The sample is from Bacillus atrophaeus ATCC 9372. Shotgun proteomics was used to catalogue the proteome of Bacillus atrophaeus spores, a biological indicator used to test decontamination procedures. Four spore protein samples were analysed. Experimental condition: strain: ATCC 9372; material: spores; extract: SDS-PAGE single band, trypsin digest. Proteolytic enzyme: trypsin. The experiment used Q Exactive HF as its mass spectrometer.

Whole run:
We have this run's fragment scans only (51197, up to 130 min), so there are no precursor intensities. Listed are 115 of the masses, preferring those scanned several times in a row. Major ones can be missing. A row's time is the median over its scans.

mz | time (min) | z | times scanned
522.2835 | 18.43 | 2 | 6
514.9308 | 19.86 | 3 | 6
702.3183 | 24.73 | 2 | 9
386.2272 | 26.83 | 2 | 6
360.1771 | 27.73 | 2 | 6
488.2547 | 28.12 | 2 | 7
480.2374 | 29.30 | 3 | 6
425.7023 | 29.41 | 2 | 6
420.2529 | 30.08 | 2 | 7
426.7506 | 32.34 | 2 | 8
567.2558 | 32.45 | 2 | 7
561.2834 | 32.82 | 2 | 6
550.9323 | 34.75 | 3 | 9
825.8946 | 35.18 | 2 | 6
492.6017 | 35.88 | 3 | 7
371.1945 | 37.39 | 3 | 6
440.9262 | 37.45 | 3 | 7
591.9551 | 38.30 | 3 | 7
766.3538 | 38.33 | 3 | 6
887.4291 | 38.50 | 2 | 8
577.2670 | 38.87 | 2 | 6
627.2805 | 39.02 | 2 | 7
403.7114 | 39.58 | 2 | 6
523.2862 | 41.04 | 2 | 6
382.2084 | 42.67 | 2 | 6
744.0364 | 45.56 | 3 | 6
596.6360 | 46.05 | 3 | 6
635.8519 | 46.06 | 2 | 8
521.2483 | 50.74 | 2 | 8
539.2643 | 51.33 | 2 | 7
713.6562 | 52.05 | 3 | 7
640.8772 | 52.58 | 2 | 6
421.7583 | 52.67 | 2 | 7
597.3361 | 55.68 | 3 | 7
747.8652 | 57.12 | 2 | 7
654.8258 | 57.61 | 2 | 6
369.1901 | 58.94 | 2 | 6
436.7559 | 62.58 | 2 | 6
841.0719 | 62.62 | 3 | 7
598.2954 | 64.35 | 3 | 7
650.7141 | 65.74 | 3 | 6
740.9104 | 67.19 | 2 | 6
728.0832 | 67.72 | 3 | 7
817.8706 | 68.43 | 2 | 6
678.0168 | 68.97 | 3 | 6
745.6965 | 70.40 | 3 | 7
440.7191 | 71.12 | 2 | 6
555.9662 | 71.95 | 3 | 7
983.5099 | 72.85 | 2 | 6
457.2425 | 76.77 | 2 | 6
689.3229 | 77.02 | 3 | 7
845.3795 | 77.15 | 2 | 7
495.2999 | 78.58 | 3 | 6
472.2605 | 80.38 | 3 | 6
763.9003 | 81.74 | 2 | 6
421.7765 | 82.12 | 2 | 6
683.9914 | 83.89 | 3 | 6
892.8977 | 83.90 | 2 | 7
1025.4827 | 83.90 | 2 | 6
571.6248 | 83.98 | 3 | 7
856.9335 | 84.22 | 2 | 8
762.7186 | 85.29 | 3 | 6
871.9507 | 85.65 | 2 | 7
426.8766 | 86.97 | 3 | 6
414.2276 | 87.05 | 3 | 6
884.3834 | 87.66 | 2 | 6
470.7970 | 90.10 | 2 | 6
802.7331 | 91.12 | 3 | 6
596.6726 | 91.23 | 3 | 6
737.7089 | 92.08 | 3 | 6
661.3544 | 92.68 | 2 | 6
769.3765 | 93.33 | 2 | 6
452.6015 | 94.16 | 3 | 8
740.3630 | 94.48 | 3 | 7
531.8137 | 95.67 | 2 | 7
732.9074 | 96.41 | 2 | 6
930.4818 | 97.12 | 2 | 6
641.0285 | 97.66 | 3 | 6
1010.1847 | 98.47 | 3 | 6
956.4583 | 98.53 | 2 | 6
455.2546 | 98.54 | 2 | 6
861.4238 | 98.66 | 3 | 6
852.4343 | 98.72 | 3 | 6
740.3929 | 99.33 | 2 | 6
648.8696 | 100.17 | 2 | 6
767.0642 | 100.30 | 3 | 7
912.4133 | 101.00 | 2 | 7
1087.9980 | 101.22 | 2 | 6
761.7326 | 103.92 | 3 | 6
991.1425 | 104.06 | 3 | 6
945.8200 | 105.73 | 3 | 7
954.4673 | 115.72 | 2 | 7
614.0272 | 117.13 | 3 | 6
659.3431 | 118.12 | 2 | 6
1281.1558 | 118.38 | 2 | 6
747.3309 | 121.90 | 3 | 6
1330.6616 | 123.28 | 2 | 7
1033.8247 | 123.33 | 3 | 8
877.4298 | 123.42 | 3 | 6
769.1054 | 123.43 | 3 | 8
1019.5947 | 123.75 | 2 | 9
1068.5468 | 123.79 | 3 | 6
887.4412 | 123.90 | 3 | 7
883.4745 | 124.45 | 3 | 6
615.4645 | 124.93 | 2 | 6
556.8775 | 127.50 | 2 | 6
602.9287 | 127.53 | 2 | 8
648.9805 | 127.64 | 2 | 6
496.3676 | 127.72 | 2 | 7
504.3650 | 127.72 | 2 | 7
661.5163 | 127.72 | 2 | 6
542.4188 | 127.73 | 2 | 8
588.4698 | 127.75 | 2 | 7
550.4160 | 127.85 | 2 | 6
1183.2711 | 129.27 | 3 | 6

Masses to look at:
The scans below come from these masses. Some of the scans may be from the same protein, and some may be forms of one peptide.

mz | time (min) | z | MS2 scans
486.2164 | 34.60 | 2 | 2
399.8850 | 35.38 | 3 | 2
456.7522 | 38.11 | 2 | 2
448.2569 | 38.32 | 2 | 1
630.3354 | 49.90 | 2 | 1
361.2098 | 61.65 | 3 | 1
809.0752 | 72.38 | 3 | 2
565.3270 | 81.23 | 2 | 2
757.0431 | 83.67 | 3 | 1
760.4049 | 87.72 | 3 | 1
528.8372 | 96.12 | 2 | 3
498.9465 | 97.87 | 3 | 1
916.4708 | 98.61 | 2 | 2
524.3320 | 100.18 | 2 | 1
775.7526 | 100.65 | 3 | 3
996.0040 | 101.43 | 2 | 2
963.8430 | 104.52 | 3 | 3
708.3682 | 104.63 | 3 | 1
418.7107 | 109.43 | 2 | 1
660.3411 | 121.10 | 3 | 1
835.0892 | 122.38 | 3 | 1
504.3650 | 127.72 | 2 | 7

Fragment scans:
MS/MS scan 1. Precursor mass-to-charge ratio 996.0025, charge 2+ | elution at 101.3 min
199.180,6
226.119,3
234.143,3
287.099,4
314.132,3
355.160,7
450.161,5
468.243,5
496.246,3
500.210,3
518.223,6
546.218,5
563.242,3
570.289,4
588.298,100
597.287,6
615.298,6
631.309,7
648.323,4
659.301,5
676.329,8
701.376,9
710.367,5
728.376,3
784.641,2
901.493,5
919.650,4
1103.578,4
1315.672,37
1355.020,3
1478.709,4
Match: LLDGNYPDTTSLIPQESK
Confidence: probable, 90%
Fragment annotation: 588.298 -> y5 | 1315.672 -> y12 | 701.376 -> y6 | 676.329 -> b6 | 355.160 -> internal PQE | 615.298 -> internal PDTTSL | 199.180 -> a2 | 450.161 -> internal DGNY | 901.493 -> y8 | 659.301 -> b6-NH3 | 468.243 -> internal IPQE | 570.289 -> y5-H2O | 1478.709 -> y13 | 1103.578 -> y10 | 287.099 -> internal DGN | 226.119 -> internal PQ | 314.132 -> internal PDT | 496.246 -> b5-NH3 | 234.143 -> y2

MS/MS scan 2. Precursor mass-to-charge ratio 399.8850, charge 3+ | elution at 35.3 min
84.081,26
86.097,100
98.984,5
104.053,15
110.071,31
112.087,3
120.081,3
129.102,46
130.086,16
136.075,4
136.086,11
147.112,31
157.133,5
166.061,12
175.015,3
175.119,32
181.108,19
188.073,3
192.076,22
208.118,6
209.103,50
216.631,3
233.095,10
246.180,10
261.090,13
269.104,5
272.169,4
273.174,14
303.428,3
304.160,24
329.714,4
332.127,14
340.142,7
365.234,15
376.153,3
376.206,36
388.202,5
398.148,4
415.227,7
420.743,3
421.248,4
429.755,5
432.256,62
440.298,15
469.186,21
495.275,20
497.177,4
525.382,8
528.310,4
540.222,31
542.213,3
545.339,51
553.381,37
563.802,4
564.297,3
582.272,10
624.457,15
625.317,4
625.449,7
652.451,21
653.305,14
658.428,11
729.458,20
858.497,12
Match: AHMEALLKER
Confidence: secure, 99%
Fragment annotation: 86.097 -> immonium L/I | 432.256 -> y3 | 545.339 -> y4 | 209.103 -> b2 | 376.206 -> y9(3+) | 175.119 -> y1 | 540.222 -> b5 | 110.071 -> immonium H | 84.081 -> immonium K-NH3 | 304.160 -> y2 | 469.186 -> b4 | 729.458 -> y6 | 495.275 -> y8(2+) | 181.108 -> a2 | 104.053 -> immonium M | 365.234 -> y6(2+) | 653.305 -> b6 | 332.127 -> internal MEA | 273.174 -> y4(2+) | 261.090 -> internal ME | 858.497 -> y7 | 658.428 -> y5 | 233.095 -> internal ME-CO | 340.142 -> b3 | 415.227 -> y3-NH3 | 208.118 -> y3-NH3(2+) | 269.104 -> internal HM | 429.755 -> y7(2+) | 528.310 -> y4-NH3 | 398.148 -> internal HME | 329.714 -> y5(2+) | 563.802 -> y9(2+) | 216.631 -> y3(2+) | 112.087 -> immonium R-NH3

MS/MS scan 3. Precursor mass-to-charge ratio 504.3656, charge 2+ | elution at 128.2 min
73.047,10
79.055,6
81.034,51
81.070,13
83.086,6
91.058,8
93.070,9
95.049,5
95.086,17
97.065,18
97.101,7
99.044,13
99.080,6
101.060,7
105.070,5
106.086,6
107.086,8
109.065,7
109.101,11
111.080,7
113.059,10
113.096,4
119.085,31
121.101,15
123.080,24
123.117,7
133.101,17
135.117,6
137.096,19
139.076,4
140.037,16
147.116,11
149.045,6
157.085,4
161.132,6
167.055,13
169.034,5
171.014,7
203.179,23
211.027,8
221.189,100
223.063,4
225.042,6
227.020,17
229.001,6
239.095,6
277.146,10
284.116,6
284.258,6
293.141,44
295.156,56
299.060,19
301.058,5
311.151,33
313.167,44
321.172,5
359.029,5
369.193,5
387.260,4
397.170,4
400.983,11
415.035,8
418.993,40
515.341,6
Match: unassigned

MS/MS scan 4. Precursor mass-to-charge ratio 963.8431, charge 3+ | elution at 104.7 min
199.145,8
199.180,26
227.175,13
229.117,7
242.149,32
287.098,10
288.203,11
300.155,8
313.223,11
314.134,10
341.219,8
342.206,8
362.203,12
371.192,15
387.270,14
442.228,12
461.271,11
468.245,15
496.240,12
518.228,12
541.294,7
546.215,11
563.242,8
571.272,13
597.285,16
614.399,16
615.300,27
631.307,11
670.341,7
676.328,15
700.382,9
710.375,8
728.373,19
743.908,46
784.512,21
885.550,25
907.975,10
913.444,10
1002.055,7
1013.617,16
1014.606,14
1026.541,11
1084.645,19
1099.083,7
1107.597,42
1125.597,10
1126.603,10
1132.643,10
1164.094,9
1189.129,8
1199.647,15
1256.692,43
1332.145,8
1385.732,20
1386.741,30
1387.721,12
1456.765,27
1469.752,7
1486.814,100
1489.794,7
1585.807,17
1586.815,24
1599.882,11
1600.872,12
Relative to scan 1, this peptide measures about 898.52 Da heavier. Recurring here: scan 1's b6. Shifted by that mass: scan 1's y5 to 1486.814 (y13 here), y6 to 1599.882 (y14 here).
Match: LLDGNYPDTTSLIPQESKTEIIVNTK
Confidence: probable, 90%
Fragment annotation: 1486.814 -> y13 | 743.908 -> y13(2+) | 1107.597 -> y20(2+) | 615.300 -> internal PDTTSL | 199.180 -> a2 | 468.245 -> internal IPQE | 676.328 -> b6 | 227.175 -> b2 | 496.240 -> b5-NH3 | 362.203 -> y3 | 1600.872 -> y14 isotope | 1599.882 -> y14 | 461.271 -> y4 | 287.098 -> internal DGN | 314.134 -> internal PDT | 1189.129 -> y21(2+) | 342.206 -> b3 | 1099.083 -> y20-NH3(2+)
Likely co-fragmented peptide: VAAVEAEGDAQTGINIVLR, charge 2, m/z 963.52; its peaks: 242.149 -> b3 | 288.203 -> y2 | 341.219 -> b4 | 387.270 -> y3 | 541.294 -> b6 | 614.399 -> y5 | 670.341 -> b7 | 885.550 -> y8 | 1084.645 -> y10 | 1256.692 -> y12 | 1385.732 -> y13 | 1456.765 -> y14

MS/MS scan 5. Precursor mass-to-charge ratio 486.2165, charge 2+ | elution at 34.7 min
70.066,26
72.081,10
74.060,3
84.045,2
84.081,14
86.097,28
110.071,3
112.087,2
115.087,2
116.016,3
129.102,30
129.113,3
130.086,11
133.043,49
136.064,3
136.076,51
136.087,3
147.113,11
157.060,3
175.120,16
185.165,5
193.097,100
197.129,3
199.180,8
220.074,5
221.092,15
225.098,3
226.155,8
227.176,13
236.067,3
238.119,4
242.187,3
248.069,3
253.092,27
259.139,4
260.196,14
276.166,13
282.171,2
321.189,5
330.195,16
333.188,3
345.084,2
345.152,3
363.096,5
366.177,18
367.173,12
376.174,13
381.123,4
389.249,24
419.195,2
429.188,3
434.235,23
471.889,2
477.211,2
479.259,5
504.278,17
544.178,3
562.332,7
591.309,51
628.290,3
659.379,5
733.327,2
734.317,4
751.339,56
Match: GYC[Carbamidomethyl]SDITR
Confidence: secure, 99%
Fragment annotation: 193.097 -> a2 | 751.339 -> y6 | 136.076 -> immonium Y | 591.309 -> y5 | 133.043 -> immonium C(cam) | 86.097 -> immonium L/I | 389.249 -> y3 | 504.278 -> y4 | 175.120 -> y1 | 221.092 -> b2 | 376.174 -> y6(2+) | 276.166 -> y2 | 220.074 -> internal C[Carbamidomethyl]S-CO | 363.096 -> internal C[Carbamidomethyl]SD | 734.317 -> y6-NH3 | 381.123 -> b3 | 259.139 -> y2-NH3 | 74.060 -> immonium T | 129.113 -> immonium R | 248.069 -> internal C[Carbamidomethyl]S | 477.211 -> p-H2O(2+) | 112.087 -> immonium R-NH3 | 733.327 -> y6-H2O | 345.084 -> internal C[Carbamidomethyl]SD-H2O

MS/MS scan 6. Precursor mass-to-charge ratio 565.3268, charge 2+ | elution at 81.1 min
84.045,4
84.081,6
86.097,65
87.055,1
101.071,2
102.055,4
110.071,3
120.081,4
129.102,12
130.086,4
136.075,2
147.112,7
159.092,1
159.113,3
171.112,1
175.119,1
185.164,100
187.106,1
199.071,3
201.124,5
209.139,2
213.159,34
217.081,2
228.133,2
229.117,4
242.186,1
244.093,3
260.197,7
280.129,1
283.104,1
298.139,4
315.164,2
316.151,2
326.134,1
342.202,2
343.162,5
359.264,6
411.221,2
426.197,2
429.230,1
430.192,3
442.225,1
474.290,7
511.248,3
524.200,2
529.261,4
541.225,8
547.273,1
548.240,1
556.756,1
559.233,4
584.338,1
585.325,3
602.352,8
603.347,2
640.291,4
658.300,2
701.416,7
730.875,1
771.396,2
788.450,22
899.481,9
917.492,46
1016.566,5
Match: LVESVQDVLK
Confidence: secure, 99%
Fragment annotation: 185.164 -> a2 | 86.097 -> immonium L/I | 917.492 -> y8 | 213.159 -> b2 | 788.450 -> y7 | 129.102 -> y1-H2O | 899.481 -> y8-H2O | 602.352 -> y5 | 147.112 -> y1 | 474.290 -> y4 | 701.416 -> y6 | 260.197 -> y2 | 84.081 -> immonium K-NH3 | 359.264 -> y3 | 1016.566 -> y9 | 201.124 -> internal VE-CO | 343.162 -> internal VQD | 229.117 -> internal VE | 102.055 -> immonium E | 298.139 -> internal VES-H2O | 130.086 -> y1-NH3 | 84.045 -> immonium E-H2O | 430.192 -> internal SVQD | 585.325 -> y5-NH3 | 244.093 -> internal QD | 159.113 -> internal SV-CO | 199.071 -> internal ES-H2O | 101.071 -> immonium Q | 342.202 -> b3 | 217.081 -> internal ES | 228.133 -> internal VQ | 411.221 -> b4-H2O | 771.396 -> b7 | 315.164 -> internal SVQ | 316.151 -> internal VES | 429.230 -> b4 | 242.186 -> y2-H2O | 187.106 -> internal SV | 584.338 -> y5-H2O

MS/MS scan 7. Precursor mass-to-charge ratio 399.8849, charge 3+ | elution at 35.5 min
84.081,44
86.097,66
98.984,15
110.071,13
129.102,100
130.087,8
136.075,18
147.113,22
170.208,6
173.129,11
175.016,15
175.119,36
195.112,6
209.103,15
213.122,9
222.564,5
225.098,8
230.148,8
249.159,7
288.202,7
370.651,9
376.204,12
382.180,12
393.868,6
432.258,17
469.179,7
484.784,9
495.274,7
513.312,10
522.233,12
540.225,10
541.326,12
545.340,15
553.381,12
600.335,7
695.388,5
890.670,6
Same precursor as scan 2 and at about the same time. Shared peaks include scan 2's b2, b4, b5, y1, y3, y4, y8(2+) and y9(3+).
Match: AHMEALLKER
Confidence: secure, 99%
Fragment annotation: 86.097 -> immonium L/I | 84.081 -> immonium K-NH3 | 175.119 -> y1 | 432.258 -> y3 | 545.340 -> y4 | 209.103 -> b2 | 110.071 -> immonium H | 376.204 -> y9(3+) | 540.225 -> b5 | 469.179 -> b4 | 495.274 -> y8(2+)

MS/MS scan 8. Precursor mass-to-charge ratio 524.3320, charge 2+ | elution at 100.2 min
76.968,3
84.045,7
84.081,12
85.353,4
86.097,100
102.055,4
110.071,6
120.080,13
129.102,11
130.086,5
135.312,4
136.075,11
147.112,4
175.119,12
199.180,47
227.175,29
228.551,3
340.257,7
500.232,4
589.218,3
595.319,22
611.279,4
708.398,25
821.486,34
Match: IIILTTFAR
Confidence: secure, 99%
Fragment annotation: 86.097 -> immonium L/I | 199.180 -> a2 | 821.486 -> y7 | 227.175 -> b2 | 708.398 -> y6 | 595.319 -> y5 | 120.080 -> immonium F | 175.119 -> y1 | 340.257 -> b3

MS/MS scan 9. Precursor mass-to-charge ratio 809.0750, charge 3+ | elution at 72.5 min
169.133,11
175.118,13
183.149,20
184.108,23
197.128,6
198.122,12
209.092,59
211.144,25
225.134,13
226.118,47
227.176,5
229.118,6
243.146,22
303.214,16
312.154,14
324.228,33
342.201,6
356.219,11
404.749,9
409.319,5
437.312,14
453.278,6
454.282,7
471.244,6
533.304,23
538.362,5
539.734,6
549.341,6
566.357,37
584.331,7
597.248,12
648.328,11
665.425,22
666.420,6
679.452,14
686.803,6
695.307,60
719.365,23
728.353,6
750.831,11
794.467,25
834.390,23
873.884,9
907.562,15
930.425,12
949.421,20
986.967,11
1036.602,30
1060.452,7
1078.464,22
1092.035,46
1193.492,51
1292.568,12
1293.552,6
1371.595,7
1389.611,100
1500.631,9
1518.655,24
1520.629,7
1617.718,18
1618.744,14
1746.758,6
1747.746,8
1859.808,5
Match: NKPILLEVEPVDEDDADTEKR
Confidence: secure, 99%
Fragment annotation: 1389.611 -> y12 | 695.307 -> y12(2+) | 1193.492 -> y10 | 226.118 -> b2-NH3 | 1092.035 -> y19(2+) | 566.357 -> b5 | 324.228 -> internal PIL | 1036.602 -> b9 | 211.144 -> internal PI | 1518.655 -> y13 | 834.390 -> y7 | 719.365 -> y6 | 533.304 -> y4 | 665.425 -> internal PILLEV | 243.146 -> b2 | 1078.464 -> y9 | 183.149 -> internal PI-CO | 949.421 -> y8 | 1617.718 -> y14 | 303.214 -> y2 | 907.562 -> b8 | 679.452 -> b6 | 437.312 -> internal PILL | 312.154 -> internal PVD | 225.134 -> b2-H2O | 175.118 -> y1 | 930.425 -> y16(2+) | 597.248 -> y10(2+) | 1292.568 -> y11 | 356.219 -> internal LLE | 169.133 -> internal PV-CO | 750.831 -> y13-H2O(2+) | 648.328 -> y5 | 986.967 -> y17(2+) | 1500.631 -> y13-H2O | 873.884 -> y15(2+) | 404.749 -> b7(2+) | 1371.595 -> y12-H2O | 454.282 -> b8(2+) | 1060.452 -> y9-H2O | 471.244 -> internal LEVE | 453.278 -> b4 | 229.118 -> internal EV | 1746.758 -> y15 | 539.734 -> y9(2+) | 549.341 -> b5-NH3 | 686.803 -> y12-NH3(2+) | 342.201 -> internal LEV | 197.128 -> internal PV | 227.176 -> internal IL

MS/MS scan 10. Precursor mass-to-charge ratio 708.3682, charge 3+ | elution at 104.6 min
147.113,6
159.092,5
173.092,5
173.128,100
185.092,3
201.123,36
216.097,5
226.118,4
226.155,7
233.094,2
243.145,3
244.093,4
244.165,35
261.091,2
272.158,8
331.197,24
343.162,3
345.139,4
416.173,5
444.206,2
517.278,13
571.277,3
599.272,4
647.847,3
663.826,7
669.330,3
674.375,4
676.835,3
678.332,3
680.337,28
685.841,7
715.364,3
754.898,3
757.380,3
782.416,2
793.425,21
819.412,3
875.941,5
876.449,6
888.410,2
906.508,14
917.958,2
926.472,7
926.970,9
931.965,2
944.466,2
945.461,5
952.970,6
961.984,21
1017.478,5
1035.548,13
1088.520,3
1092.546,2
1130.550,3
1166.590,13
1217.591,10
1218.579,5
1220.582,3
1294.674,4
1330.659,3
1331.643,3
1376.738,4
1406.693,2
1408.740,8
Match: SLATNEVNKMEILYWSPK
Confidence: secure, 99%
Fragment annotation: 173.128 -> a2 | 201.123 -> b2 | 244.165 -> y2 | 680.337 -> y5 | 331.197 -> y3 | 961.984 -> y16(2+) | 793.425 -> y6 | 906.508 -> y7 | 517.278 -> y4 | 1166.590 -> y9 | 1035.548 -> y8 | 1217.591 -> b11 | 926.970 -> y15(2+) isotope | 1408.740 -> y11 | 272.158 -> b3 | 226.155 -> y2-H2O | 926.472 -> y15(2+) | 952.970 -> y16-H2O(2+) | 876.449 -> y14(2+) isotope | 147.113 -> y1 | 216.097 -> internal TN | 159.092 -> immonium W | 875.941 -> y14(2+) | 173.092 -> internal AT | 244.093 -> internal NE | 1294.674 -> y10 | 345.139 -> internal TNE | 599.272 -> b6-NH3 | 243.145 -> internal NK | 647.847 -> y10(2+) | 185.092 -> internal SP | 343.162 -> internal NEV | 1088.520 -> b10 | 1330.659 -> b12 | 715.364 -> b7 | 261.091 -> internal ME | 233.094 -> internal ME-CO | 931.965 -> b16-NH3(2+) | 444.206 -> internal TNEV | 917.958 -> y15-NH3(2+)

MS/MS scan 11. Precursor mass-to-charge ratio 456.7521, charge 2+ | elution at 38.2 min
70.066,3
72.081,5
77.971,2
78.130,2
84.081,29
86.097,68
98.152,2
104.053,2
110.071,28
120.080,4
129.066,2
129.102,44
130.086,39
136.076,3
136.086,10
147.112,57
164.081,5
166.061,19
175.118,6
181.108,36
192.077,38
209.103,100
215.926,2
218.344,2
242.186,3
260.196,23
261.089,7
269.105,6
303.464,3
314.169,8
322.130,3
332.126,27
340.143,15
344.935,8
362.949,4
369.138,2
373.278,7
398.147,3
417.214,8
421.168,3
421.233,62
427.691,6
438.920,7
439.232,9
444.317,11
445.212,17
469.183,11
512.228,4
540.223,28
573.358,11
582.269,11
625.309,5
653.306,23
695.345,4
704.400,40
Relative to scan 7, the neutral mass is about 285.14 Da lighter. Recurring here: that scan's b2, b4 and b5. Moved by the same mass: that scan's y3 to 147.112 (y1 here), y4 to 260.196 (y2 here).
Match: AHMEALLK
Confidence: secure, 99%
Fragment annotation: 209.103 -> b2 | 86.097 -> immonium L/I | 421.233 -> y7(2+) | 147.112 -> y1 | 129.102 -> y1-H2O | 704.400 -> y6 | 130.086 -> y1-NH3 | 181.108 -> a2 | 84.081 -> immonium K-NH3 | 110.071 -> immonium H | 540.223 -> b5 | 332.126 -> internal MEA | 260.196 -> y2 | 653.306 -> b6 | 445.212 -> internal MEAL | 340.143 -> b3 | 469.183 -> b4 | 444.317 -> y4 | 573.358 -> y5 | 314.169 -> internal EAL | 373.278 -> y3 | 261.089 -> internal ME | 269.105 -> internal HM | 625.309 -> a6 | 512.228 -> a5 | 242.186 -> y2-H2O | 398.147 -> internal HME | 322.130 -> b3-H2O | 104.053 -> immonium M

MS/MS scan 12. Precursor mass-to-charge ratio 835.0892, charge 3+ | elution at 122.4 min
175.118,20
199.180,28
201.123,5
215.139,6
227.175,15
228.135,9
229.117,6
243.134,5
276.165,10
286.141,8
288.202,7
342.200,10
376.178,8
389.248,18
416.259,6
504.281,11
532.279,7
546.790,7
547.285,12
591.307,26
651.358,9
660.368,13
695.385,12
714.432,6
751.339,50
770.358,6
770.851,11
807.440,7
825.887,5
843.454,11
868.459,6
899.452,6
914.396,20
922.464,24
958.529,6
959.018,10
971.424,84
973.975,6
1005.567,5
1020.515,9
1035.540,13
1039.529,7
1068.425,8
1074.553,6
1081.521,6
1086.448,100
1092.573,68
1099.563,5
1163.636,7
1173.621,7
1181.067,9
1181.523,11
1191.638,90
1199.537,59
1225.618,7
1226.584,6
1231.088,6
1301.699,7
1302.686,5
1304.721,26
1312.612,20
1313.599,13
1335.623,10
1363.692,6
Against scan 5, this peptide measures about 1531.83 Da heavier. The peaks in common include scan 5's y1, y2, y3, y4, y5, y6 and y6(2+).
Match: KGDFVLFDLGVILDGYC[Carbamidomethyl]SDITR
Confidence: secure, 99%
Fragment annotation: 1086.448 -> y9 | 1191.638 -> b11 | 971.424 -> y8 | 1092.573 -> b10 | 1199.537 -> y10 | 751.339 -> y6 | 199.180 -> internal IL-CO | 591.307 -> y5 | 1304.721 -> b12 | 922.464 -> b8 | 914.396 -> y7 | 1312.612 -> y11 | 175.118 -> y1 | 389.248 -> y3 | 227.175 -> internal IL | 1035.540 -> b9 | 660.368 -> b6 | 547.285 -> b5 | 1181.523 -> y10-H2O | 504.281 -> y4 | 276.165 -> y2 | 342.200 -> internal ILD | 1068.425 -> y9-H2O | 376.178 -> y6(2+) | 286.141 -> internal DLG | 1173.621 -> b11-H2O | 1163.636 -> a11 | 546.790 -> b10(2+) | 807.440 -> b7 | 1074.553 -> b10-H2O | 229.117 -> internal DL | 868.459 -> b16-NH3(2+) | 215.139 -> internal IT | 201.123 -> internal DL-CO

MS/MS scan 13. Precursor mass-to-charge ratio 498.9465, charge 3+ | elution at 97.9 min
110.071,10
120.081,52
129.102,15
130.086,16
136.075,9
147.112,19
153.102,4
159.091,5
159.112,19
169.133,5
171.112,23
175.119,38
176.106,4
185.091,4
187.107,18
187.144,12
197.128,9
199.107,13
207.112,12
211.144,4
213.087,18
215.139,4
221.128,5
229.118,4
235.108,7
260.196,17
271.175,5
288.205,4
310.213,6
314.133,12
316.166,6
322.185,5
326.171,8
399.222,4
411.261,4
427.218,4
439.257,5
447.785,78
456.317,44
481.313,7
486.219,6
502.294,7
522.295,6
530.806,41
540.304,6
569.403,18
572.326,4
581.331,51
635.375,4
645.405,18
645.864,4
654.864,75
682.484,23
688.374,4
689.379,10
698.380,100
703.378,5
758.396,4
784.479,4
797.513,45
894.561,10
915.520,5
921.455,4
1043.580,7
Match: VSFTGAMRPFLIR
Confidence: secure, 99%
Fragment annotation: 698.380 -> y12(2+) | 654.864 -> y11(2+) | 120.081 -> immonium F | 581.331 -> y10(2+) | 530.806 -> y9(2+) | 175.119 -> y1 | 159.112 -> a2 | 645.405 -> y5 | 187.107 -> b2 | 207.112 -> internal SF-CO | 689.379 -> y12-H2O(2+) | 1043.580 -> y9-NH3 | 502.294 -> y8(2+) | 235.108 -> internal SF | 522.295 -> y9-NH3(2+) | 316.166 -> b3-H2O | 915.520 -> y7-NH3 | 271.175 -> y2-NH3 | 645.864 -> y11-H2O(2+) | 288.205 -> y2 | 784.479 -> y6-NH3 | 572.326 -> y10-H2O(2+)
Likely co-fragmented peptide: TPDLLPVLK, charge 2, m/z 498.31; its peaks: 147.112 -> y1 | 199.107 -> b2 | 260.196 -> y2 | 314.133 -> b3 | 427.218 -> b4 | 456.317 -> y4 | 540.304 -> b5 | 569.403 -> y5 | 682.484 -> y6 | 797.513 -> y7 | 894.561 -> y8

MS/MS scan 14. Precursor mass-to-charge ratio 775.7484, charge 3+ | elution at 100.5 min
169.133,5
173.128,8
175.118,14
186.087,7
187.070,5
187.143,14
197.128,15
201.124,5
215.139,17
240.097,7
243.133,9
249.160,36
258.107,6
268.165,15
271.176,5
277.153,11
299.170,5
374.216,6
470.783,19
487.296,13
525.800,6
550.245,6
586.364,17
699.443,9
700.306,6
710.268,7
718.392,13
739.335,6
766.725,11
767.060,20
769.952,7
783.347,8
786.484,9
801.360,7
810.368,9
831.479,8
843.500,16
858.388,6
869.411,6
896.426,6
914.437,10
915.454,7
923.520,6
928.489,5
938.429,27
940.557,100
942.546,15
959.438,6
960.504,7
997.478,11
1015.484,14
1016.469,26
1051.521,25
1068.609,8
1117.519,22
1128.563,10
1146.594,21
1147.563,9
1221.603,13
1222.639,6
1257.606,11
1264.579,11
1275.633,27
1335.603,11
Match: EEGDKEIITIEQPGSIVLQAR
Confidence: secure, 99%
Fragment annotation: 940.557 -> y9 | 470.783 -> y9(2+) | 586.364 -> y5 | 843.500 -> y8 | 175.118 -> y1 | 1015.484 -> b9 | 487.296 -> y4 | 1257.606 -> b11 | 997.478 -> b9-H2O | 1128.563 -> b10 | 914.437 -> b8 | 786.484 -> y7 | 699.443 -> y6 | 1068.609 -> y10 | 783.347 -> b7-H2O | 801.360 -> b7 | 525.800 -> y10-H2O(2+) | 896.426 -> b8-H2O | 374.216 -> y3 | 923.520 -> y9-NH3

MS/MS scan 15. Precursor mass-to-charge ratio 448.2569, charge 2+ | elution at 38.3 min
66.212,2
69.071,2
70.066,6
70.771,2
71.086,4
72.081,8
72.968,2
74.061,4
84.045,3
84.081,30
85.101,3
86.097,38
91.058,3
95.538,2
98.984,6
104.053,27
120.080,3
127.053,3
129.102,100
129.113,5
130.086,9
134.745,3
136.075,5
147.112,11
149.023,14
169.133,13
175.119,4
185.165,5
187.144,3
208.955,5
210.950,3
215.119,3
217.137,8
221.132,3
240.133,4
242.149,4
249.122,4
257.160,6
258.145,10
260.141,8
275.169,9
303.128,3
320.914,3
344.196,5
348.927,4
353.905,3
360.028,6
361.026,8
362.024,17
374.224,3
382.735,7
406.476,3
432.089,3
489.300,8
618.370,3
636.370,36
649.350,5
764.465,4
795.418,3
Match: MKFTIQK
Confidence: secure, 99%
Fragment annotation: 129.102 -> y1-H2O | 86.097 -> immonium L/I | 636.370 -> y5 | 84.081 -> immonium K-NH3 | 104.053 -> immonium M | 147.112 -> y1 | 258.145 -> y2-NH3 | 130.086 -> y1-NH3 | 275.169 -> y2 | 260.141 -> b2 | 489.300 -> y4 | 382.735 -> y6(2+) | 257.160 -> y2-H2O | 74.061 -> immonium T | 764.465 -> y6 | 120.080 -> immonium F | 84.045 -> immonium Q-NH3 | 374.224 -> y6-NH3(2+)

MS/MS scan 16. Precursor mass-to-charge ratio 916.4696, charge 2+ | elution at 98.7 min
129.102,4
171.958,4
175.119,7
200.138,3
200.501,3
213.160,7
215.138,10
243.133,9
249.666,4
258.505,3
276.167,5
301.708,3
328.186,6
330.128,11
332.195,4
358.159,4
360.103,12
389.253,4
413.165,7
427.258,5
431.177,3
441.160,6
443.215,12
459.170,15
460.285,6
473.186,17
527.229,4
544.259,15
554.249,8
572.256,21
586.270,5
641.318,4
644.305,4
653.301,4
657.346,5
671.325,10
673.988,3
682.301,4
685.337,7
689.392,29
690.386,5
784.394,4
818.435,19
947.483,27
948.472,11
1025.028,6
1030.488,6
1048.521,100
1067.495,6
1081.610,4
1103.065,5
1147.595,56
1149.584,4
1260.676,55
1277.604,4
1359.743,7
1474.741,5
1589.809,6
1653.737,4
Match: IEDDVLVTEEGATALTR
Confidence: secure, 99%
Fragment annotation: 1048.521 -> y10 | 1147.595 -> y11 | 1260.676 -> y12 | 689.392 -> y7 | 947.483 -> y9 | 572.256 -> b5 | 818.435 -> y8 | 473.186 -> b4 | 544.259 -> a5 | 459.170 -> internal EDDV | 443.215 -> internal DDVL | 360.103 -> internal EDD | 330.128 -> internal DDV | 215.138 -> a2 | 243.133 -> b2 | 554.249 -> b5-H2O | 175.119 -> y1 | 685.337 -> b6 | 213.160 -> internal VL | 1359.743 -> y13 | 328.186 -> internal DVL | 460.285 -> y4 | 1589.809 -> y15 | 276.167 -> y2 | 657.346 -> a6 | 358.159 -> b3 | 389.253 -> y3 | 784.394 -> b7

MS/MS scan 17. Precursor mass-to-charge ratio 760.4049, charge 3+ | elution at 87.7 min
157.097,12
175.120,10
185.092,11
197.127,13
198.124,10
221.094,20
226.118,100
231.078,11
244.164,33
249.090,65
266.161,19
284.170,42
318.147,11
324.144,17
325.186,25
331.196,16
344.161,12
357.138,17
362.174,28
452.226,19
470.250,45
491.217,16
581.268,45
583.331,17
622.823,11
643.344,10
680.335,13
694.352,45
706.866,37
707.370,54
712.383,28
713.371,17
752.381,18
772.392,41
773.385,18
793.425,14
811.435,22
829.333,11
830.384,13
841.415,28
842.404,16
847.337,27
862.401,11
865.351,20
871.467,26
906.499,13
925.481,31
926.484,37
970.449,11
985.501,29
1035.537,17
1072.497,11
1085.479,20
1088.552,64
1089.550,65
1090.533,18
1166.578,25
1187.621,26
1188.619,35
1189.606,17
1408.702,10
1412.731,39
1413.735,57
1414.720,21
Against scan 10, the neutral mass is about 156.11 Da heavier. Shared peaks include scan 10's y2, y3, y5, y6, y7, y8, y9 and y15(2+). Shifted by that mass: that scan's b7 to 871.467 (b8 here).
Match: RSLATNEVNKMEILYWSPK
Confidence: probable, 90%
Fragment annotation: 772.392 -> b7 | 926.484 -> y15(2+) | 244.164 -> y2 | 985.501 -> b9 | 871.467 -> b8 | 1166.578 -> y9 | 1035.537 -> y8 | 331.196 -> y3 | 793.425 -> y6 | 906.499 -> y7 | 680.335 -> y5 | 157.097 -> y3-H2O(2+) | 622.823 -> b11(2+) | 643.344 -> b6 | 1408.702 -> y11
Likely co-fragmented peptide: M[Oxidation]TIETGSEPQVYNVEIWHK, charge 3, m/z 759.70; its peaks: 249.090 -> b2 | 284.170 -> y2 | 362.174 -> b3 | 470.250 -> y3 | 491.217 -> b4 | 583.331 -> y4 | 865.351 -> b8 | 925.481 -> y7 | 1088.552 -> y8 | 1187.621 -> y9 | 1412.731 -> y11

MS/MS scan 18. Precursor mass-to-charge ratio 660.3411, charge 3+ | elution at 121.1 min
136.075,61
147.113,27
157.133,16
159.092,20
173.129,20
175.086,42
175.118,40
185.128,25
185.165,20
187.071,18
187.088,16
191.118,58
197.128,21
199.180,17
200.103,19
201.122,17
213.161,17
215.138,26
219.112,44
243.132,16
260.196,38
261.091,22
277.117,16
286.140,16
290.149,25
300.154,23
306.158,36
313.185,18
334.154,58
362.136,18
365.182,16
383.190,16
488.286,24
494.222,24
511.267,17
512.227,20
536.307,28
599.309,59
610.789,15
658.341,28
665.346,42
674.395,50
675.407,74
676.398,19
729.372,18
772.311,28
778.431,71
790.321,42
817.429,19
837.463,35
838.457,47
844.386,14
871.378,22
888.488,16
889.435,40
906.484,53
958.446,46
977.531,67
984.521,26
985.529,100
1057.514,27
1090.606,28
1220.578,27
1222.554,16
Match: EGITEMEVLAQIEFELK
Confidence: secure, 99%
Fragment annotation: 778.431 -> y6 | 977.531 -> y8 | 906.484 -> y7 | 665.346 -> y5 | 790.321 -> b7 | 260.196 -> y2 | 772.311 -> b7-H2O | 536.307 -> y4 | 1090.606 -> y9 | 147.113 -> y1 | 300.154 -> b3 | 871.378 -> b8-H2O | 512.227 -> b5-H2O | 313.185 -> internal LAQ | 187.071 -> b2 | 362.136 -> internal TEM | 888.488 -> y7-H2O | 383.190 -> b4-H2O

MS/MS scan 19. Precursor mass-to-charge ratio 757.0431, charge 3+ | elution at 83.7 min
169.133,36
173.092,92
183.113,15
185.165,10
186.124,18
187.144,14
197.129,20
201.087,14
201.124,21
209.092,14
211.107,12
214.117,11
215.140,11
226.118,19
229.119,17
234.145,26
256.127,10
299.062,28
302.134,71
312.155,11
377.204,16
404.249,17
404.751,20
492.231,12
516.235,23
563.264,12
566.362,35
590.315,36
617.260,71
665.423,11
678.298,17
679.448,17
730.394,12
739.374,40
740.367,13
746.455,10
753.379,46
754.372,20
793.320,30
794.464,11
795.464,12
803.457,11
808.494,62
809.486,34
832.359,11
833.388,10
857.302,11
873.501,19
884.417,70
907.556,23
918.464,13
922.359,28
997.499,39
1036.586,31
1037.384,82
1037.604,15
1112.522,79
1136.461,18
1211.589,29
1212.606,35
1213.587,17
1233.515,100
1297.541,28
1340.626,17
Compared with scan 9, the neutral mass is about 156.10 Da lighter. Recurring here: scan 9's b5, b6, b7(2+), b8 and b9. Shifted by that mass: scan 9's y4 to 377.204 (y3 here), y5 to 492.231 (y4 here), y6 to 563.264 (y5 here), y7 to 678.298 (y6 here), y8 to 793.320 (y7 here).
Match: NKPILLEVEPVDEDDADTEK
Confidence: secure, 99%
Fragment annotation: 1233.515 -> y11 | 1037.384 -> y9 | 617.260 -> y11(2+) | 808.494 -> b7 | 997.499 -> b18(2+) | 566.362 -> b5 | 1036.586 -> b9 | 793.320 -> y7 | 922.359 -> y8 | 907.556 -> b8 | 404.751 -> b7(2+) | 226.118 -> b2-NH3 | 1136.461 -> y10 | 678.298 -> y6 | 679.448 -> b6 | 377.204 -> y3 | 492.231 -> y4 | 730.394 -> b13-NH3(2+) | 563.264 -> y5 | 665.423 -> internal PILLEV | 312.155 -> internal PVD

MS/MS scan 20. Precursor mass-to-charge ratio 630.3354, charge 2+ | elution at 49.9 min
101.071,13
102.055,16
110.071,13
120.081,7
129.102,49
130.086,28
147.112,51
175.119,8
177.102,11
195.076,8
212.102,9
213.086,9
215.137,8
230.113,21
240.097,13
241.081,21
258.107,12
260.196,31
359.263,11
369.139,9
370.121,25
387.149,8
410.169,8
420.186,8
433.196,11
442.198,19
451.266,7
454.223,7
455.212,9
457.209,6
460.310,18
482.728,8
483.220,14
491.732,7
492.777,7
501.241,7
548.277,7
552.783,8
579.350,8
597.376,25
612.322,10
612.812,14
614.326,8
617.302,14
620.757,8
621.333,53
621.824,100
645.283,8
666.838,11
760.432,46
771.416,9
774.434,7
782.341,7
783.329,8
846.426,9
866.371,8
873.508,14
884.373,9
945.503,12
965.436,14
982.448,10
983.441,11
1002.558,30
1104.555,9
Match: QEEIYHTVLK
Confidence: secure, 99%
Fragment annotation: 621.824 -> p-NH3(2+) | 621.333 -> p-H2O(2+) | 147.112 -> y1 | 129.102 -> y1-H2O | 760.432 -> y6 | 260.196 -> y2 | 1002.558 -> y8 | 130.086 -> y1-NH3 | 597.376 -> y5 | 370.121 -> b3-NH3 | 230.113 -> a2 | 241.081 -> b2-NH3 | 442.198 -> b7-H2O(2+) | 460.310 -> y4 | 102.055 -> immonium E | 873.508 -> y7 | 101.071 -> a1 | 110.071 -> immonium H | 240.097 -> b2-H2O | 258.107 -> b2 | 983.441 -> b8-NH3 | 359.263 -> y3 | 884.373 -> b7-NH3 | 369.139 -> b3-H2O | 645.283 -> b5-H2O | 387.149 -> b3 | 783.329 -> b6-NH3 | 782.341 -> b6-H2O | 451.266 -> internal HTVL | 548.277 -> b9-H2O(2+) | 501.241 -> internal YHTV | 491.732 -> b8-H2O(2+) | 492.777 -> y8-H2O(2+)

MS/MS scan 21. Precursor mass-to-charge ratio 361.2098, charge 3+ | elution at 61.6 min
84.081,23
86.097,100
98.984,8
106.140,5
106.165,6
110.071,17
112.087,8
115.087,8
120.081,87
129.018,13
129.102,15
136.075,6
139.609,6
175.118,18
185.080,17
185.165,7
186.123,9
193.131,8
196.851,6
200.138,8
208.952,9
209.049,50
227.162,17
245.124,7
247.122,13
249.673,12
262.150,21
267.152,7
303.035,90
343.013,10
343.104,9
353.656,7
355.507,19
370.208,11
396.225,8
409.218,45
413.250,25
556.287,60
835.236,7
Match: AKNVLFFSR
Confidence: secure, 99%
Fragment annotation: 86.097 -> immonium L/I | 120.081 -> immonium F | 556.287 -> y4 | 409.218 -> y3 | 413.250 -> b4 | 84.081 -> immonium K-NH3 | 262.150 -> y2 | 175.118 -> y1 | 200.138 -> b2 | 112.087 -> immonium R-NH3 | 396.225 -> b4-NH3 | 245.124 -> y2-NH3

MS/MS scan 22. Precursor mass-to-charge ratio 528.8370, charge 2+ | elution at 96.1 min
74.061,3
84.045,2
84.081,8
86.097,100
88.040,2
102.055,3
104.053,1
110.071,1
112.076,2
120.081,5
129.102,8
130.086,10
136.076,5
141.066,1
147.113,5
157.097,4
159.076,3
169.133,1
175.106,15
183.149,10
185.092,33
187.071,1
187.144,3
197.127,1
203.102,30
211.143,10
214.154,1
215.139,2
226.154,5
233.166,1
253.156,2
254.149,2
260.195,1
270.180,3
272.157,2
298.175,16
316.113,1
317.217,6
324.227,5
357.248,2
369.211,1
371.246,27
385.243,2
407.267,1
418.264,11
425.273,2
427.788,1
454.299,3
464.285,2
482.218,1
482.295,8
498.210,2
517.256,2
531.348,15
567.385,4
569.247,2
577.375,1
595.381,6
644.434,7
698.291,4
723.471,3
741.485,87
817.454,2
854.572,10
Match: TTIPILTGIK
Confidence: secure, 99%
Fragment annotation: 86.097 -> immonium L/I | 741.485 -> y7 | 185.092 -> b2-H2O | 203.102 -> b2 | 371.246 -> y7(2+) | 298.175 -> b3-H2O | 531.348 -> y5 | 175.106 -> a2 | 418.264 -> y4 | 130.086 -> y1-NH3 | 211.143 -> internal IP | 183.149 -> internal IP-CO | 854.572 -> y8 | 129.102 -> y1-H2O | 482.295 -> internal PILTG | 84.081 -> immonium K-NH3 | 644.434 -> y6 | 595.381 -> internal PILTGI | 317.217 -> y3 | 324.227 -> internal IPI | 147.113 -> y1 | 74.061 -> a1 | 159.076 -> internal TG | 723.471 -> y7-H2O | 187.144 -> internal TI-CO | 425.273 -> internal TIPI | 254.149 -> internal LTG-H2O | 272.157 -> internal LTG | 215.139 -> internal TI | 385.243 -> internal ILTG | 427.788 -> y8(2+) | 260.195 -> y2 | 141.066 -> internal TG-H2O | 197.127 -> internal TI-H2O

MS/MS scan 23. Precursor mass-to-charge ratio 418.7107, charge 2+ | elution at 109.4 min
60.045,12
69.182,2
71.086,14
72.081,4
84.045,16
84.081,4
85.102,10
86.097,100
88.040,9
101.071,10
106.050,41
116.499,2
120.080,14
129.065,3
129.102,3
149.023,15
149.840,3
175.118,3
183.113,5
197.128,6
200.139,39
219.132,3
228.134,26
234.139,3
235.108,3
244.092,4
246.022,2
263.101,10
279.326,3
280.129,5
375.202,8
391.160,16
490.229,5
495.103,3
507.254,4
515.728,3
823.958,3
Match: NIFDQLS
Confidence: secure, 99%
Fragment annotation: 86.097 -> immonium L/I | 106.050 -> y1 | 200.139 -> a2 | 228.134 -> b2 | 391.160 -> internal FDQ | 84.045 -> immonium Q-NH3 | 120.080 -> immonium F | 60.045 -> immonium S | 263.101 -> internal FD | 101.071 -> immonium Q | 88.040 -> y1-H2O | 375.202 -> b3 | 490.229 -> b4 | 244.092 -> internal DQ | 235.108 -> internal FD-CO | 219.132 -> y2

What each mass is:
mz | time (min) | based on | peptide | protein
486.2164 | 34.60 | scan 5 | GYC[Carbamidomethyl]SDITR | Xaa-Pro dipeptidase (A0ABM5LVU1)
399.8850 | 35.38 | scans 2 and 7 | AHMEALLKER | Thiol oxidation management factor putative acetyltransferase (A0ABN3Z6Q2)
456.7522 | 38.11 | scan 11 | AHMEALLK | Thiol oxidation management factor putative acetyltransferase (A0ABN3Z6Q2)
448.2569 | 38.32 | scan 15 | MKFTIQK | Beta sliding clamp (A0ABM5M3C4)
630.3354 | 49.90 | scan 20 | QEEIYHTVLK | Xaa-Pro dipeptidase (A0ABM5LVU1)
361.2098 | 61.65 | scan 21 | AKNVLFFSR | Beta sliding clamp (A0ABM5M3C4)
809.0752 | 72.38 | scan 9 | NKPILLEVEPVDEDDADTEKR | Thiol oxidation management factor putative acetyltransferase (A0ABN3Z6Q2)
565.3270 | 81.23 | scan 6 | LVESVQDVLK | Beta sliding clamp (A0ABM5M3C4)
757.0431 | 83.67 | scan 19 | NKPILLEVEPVDEDDADTEK | Thiol oxidation management factor putative acetyltransferase (A0ABN3Z6Q2)
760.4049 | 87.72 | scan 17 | RSLATNEVNKMEILYWSPK | Thiol oxidation management factor putative acetyltransferase (A0ABN3Z6Q2)
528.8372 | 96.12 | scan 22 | TTIPILTGIK | Beta sliding clamp (A0ABM5M3C4)
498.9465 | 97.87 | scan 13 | VSFTGAMRPFLIR | Beta sliding clamp (A0ABM5M3C4)
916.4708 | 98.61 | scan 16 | IEDDVLVTEEGATALTR | Xaa-Pro dipeptidase (A0ABM5LVU1)
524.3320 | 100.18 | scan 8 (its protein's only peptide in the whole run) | IIILTTFAR | Two-component response regulator (DesK) (A0ABN3ZCM0) (rests on one peptide)
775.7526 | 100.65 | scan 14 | EEGDKEIITIEQPGSIVLQAR | Beta sliding clamp (A0ABM5M3C4)
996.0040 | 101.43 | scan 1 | LLDGNYPDTTSLIPQESK | Beta sliding clamp (A0ABM5M3C4)
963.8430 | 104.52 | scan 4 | LLDGNYPDTTSLIPQESKTEIIVNTK | Beta sliding clamp (A0ABM5M3C4)
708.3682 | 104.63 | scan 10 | SLATNEVNKMEILYWSPK | Thiol oxidation management factor putative acetyltransferase (A0ABN3Z6Q2)
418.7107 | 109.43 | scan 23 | NIFDQLS | Thiol oxidation management factor putative acetyltransferase (A0ABN3Z6Q2)
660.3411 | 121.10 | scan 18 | EGITEMEVLAQIEFELK | Xaa-Pro dipeptidase (A0ABM5LVU1)
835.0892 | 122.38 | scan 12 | KGDFVLFDLGVILDGYC[Carbamidomethyl]SDITR | Xaa-Pro dipeptidase (A0ABM5LVU1)
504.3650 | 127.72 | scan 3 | unknown | -

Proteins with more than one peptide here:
- Scans 1, 4, 6, 13, 14, 15, 21 and 22: 8 peptides of Beta sliding clamp (BATR1942_18620, A0ABM5M3C4). These scans cover residues 1-7, 10-19, 25-34, 60-80, 235-269 and 349-361 of its 378 residues.
- Scans 2, 7, 9, 10, 11, 17, 19 and 23: 7 peptides of Thiol oxidation management factor putative acetyltransferase (BATR1942_03385, A0ABN3Z6Q2). These scans cover residues 20-29, 80-100, 120-138 and 186-192 of its 192 residues.
- Scans 5, 12, 16, 18 and 20: 5 peptides of Xaa-Pro dipeptidase (BATR1942_04690, A0ABM5LVU1). These scans cover residues 166-182, 215-236, 247-256 and 339-355 of its 364 residues.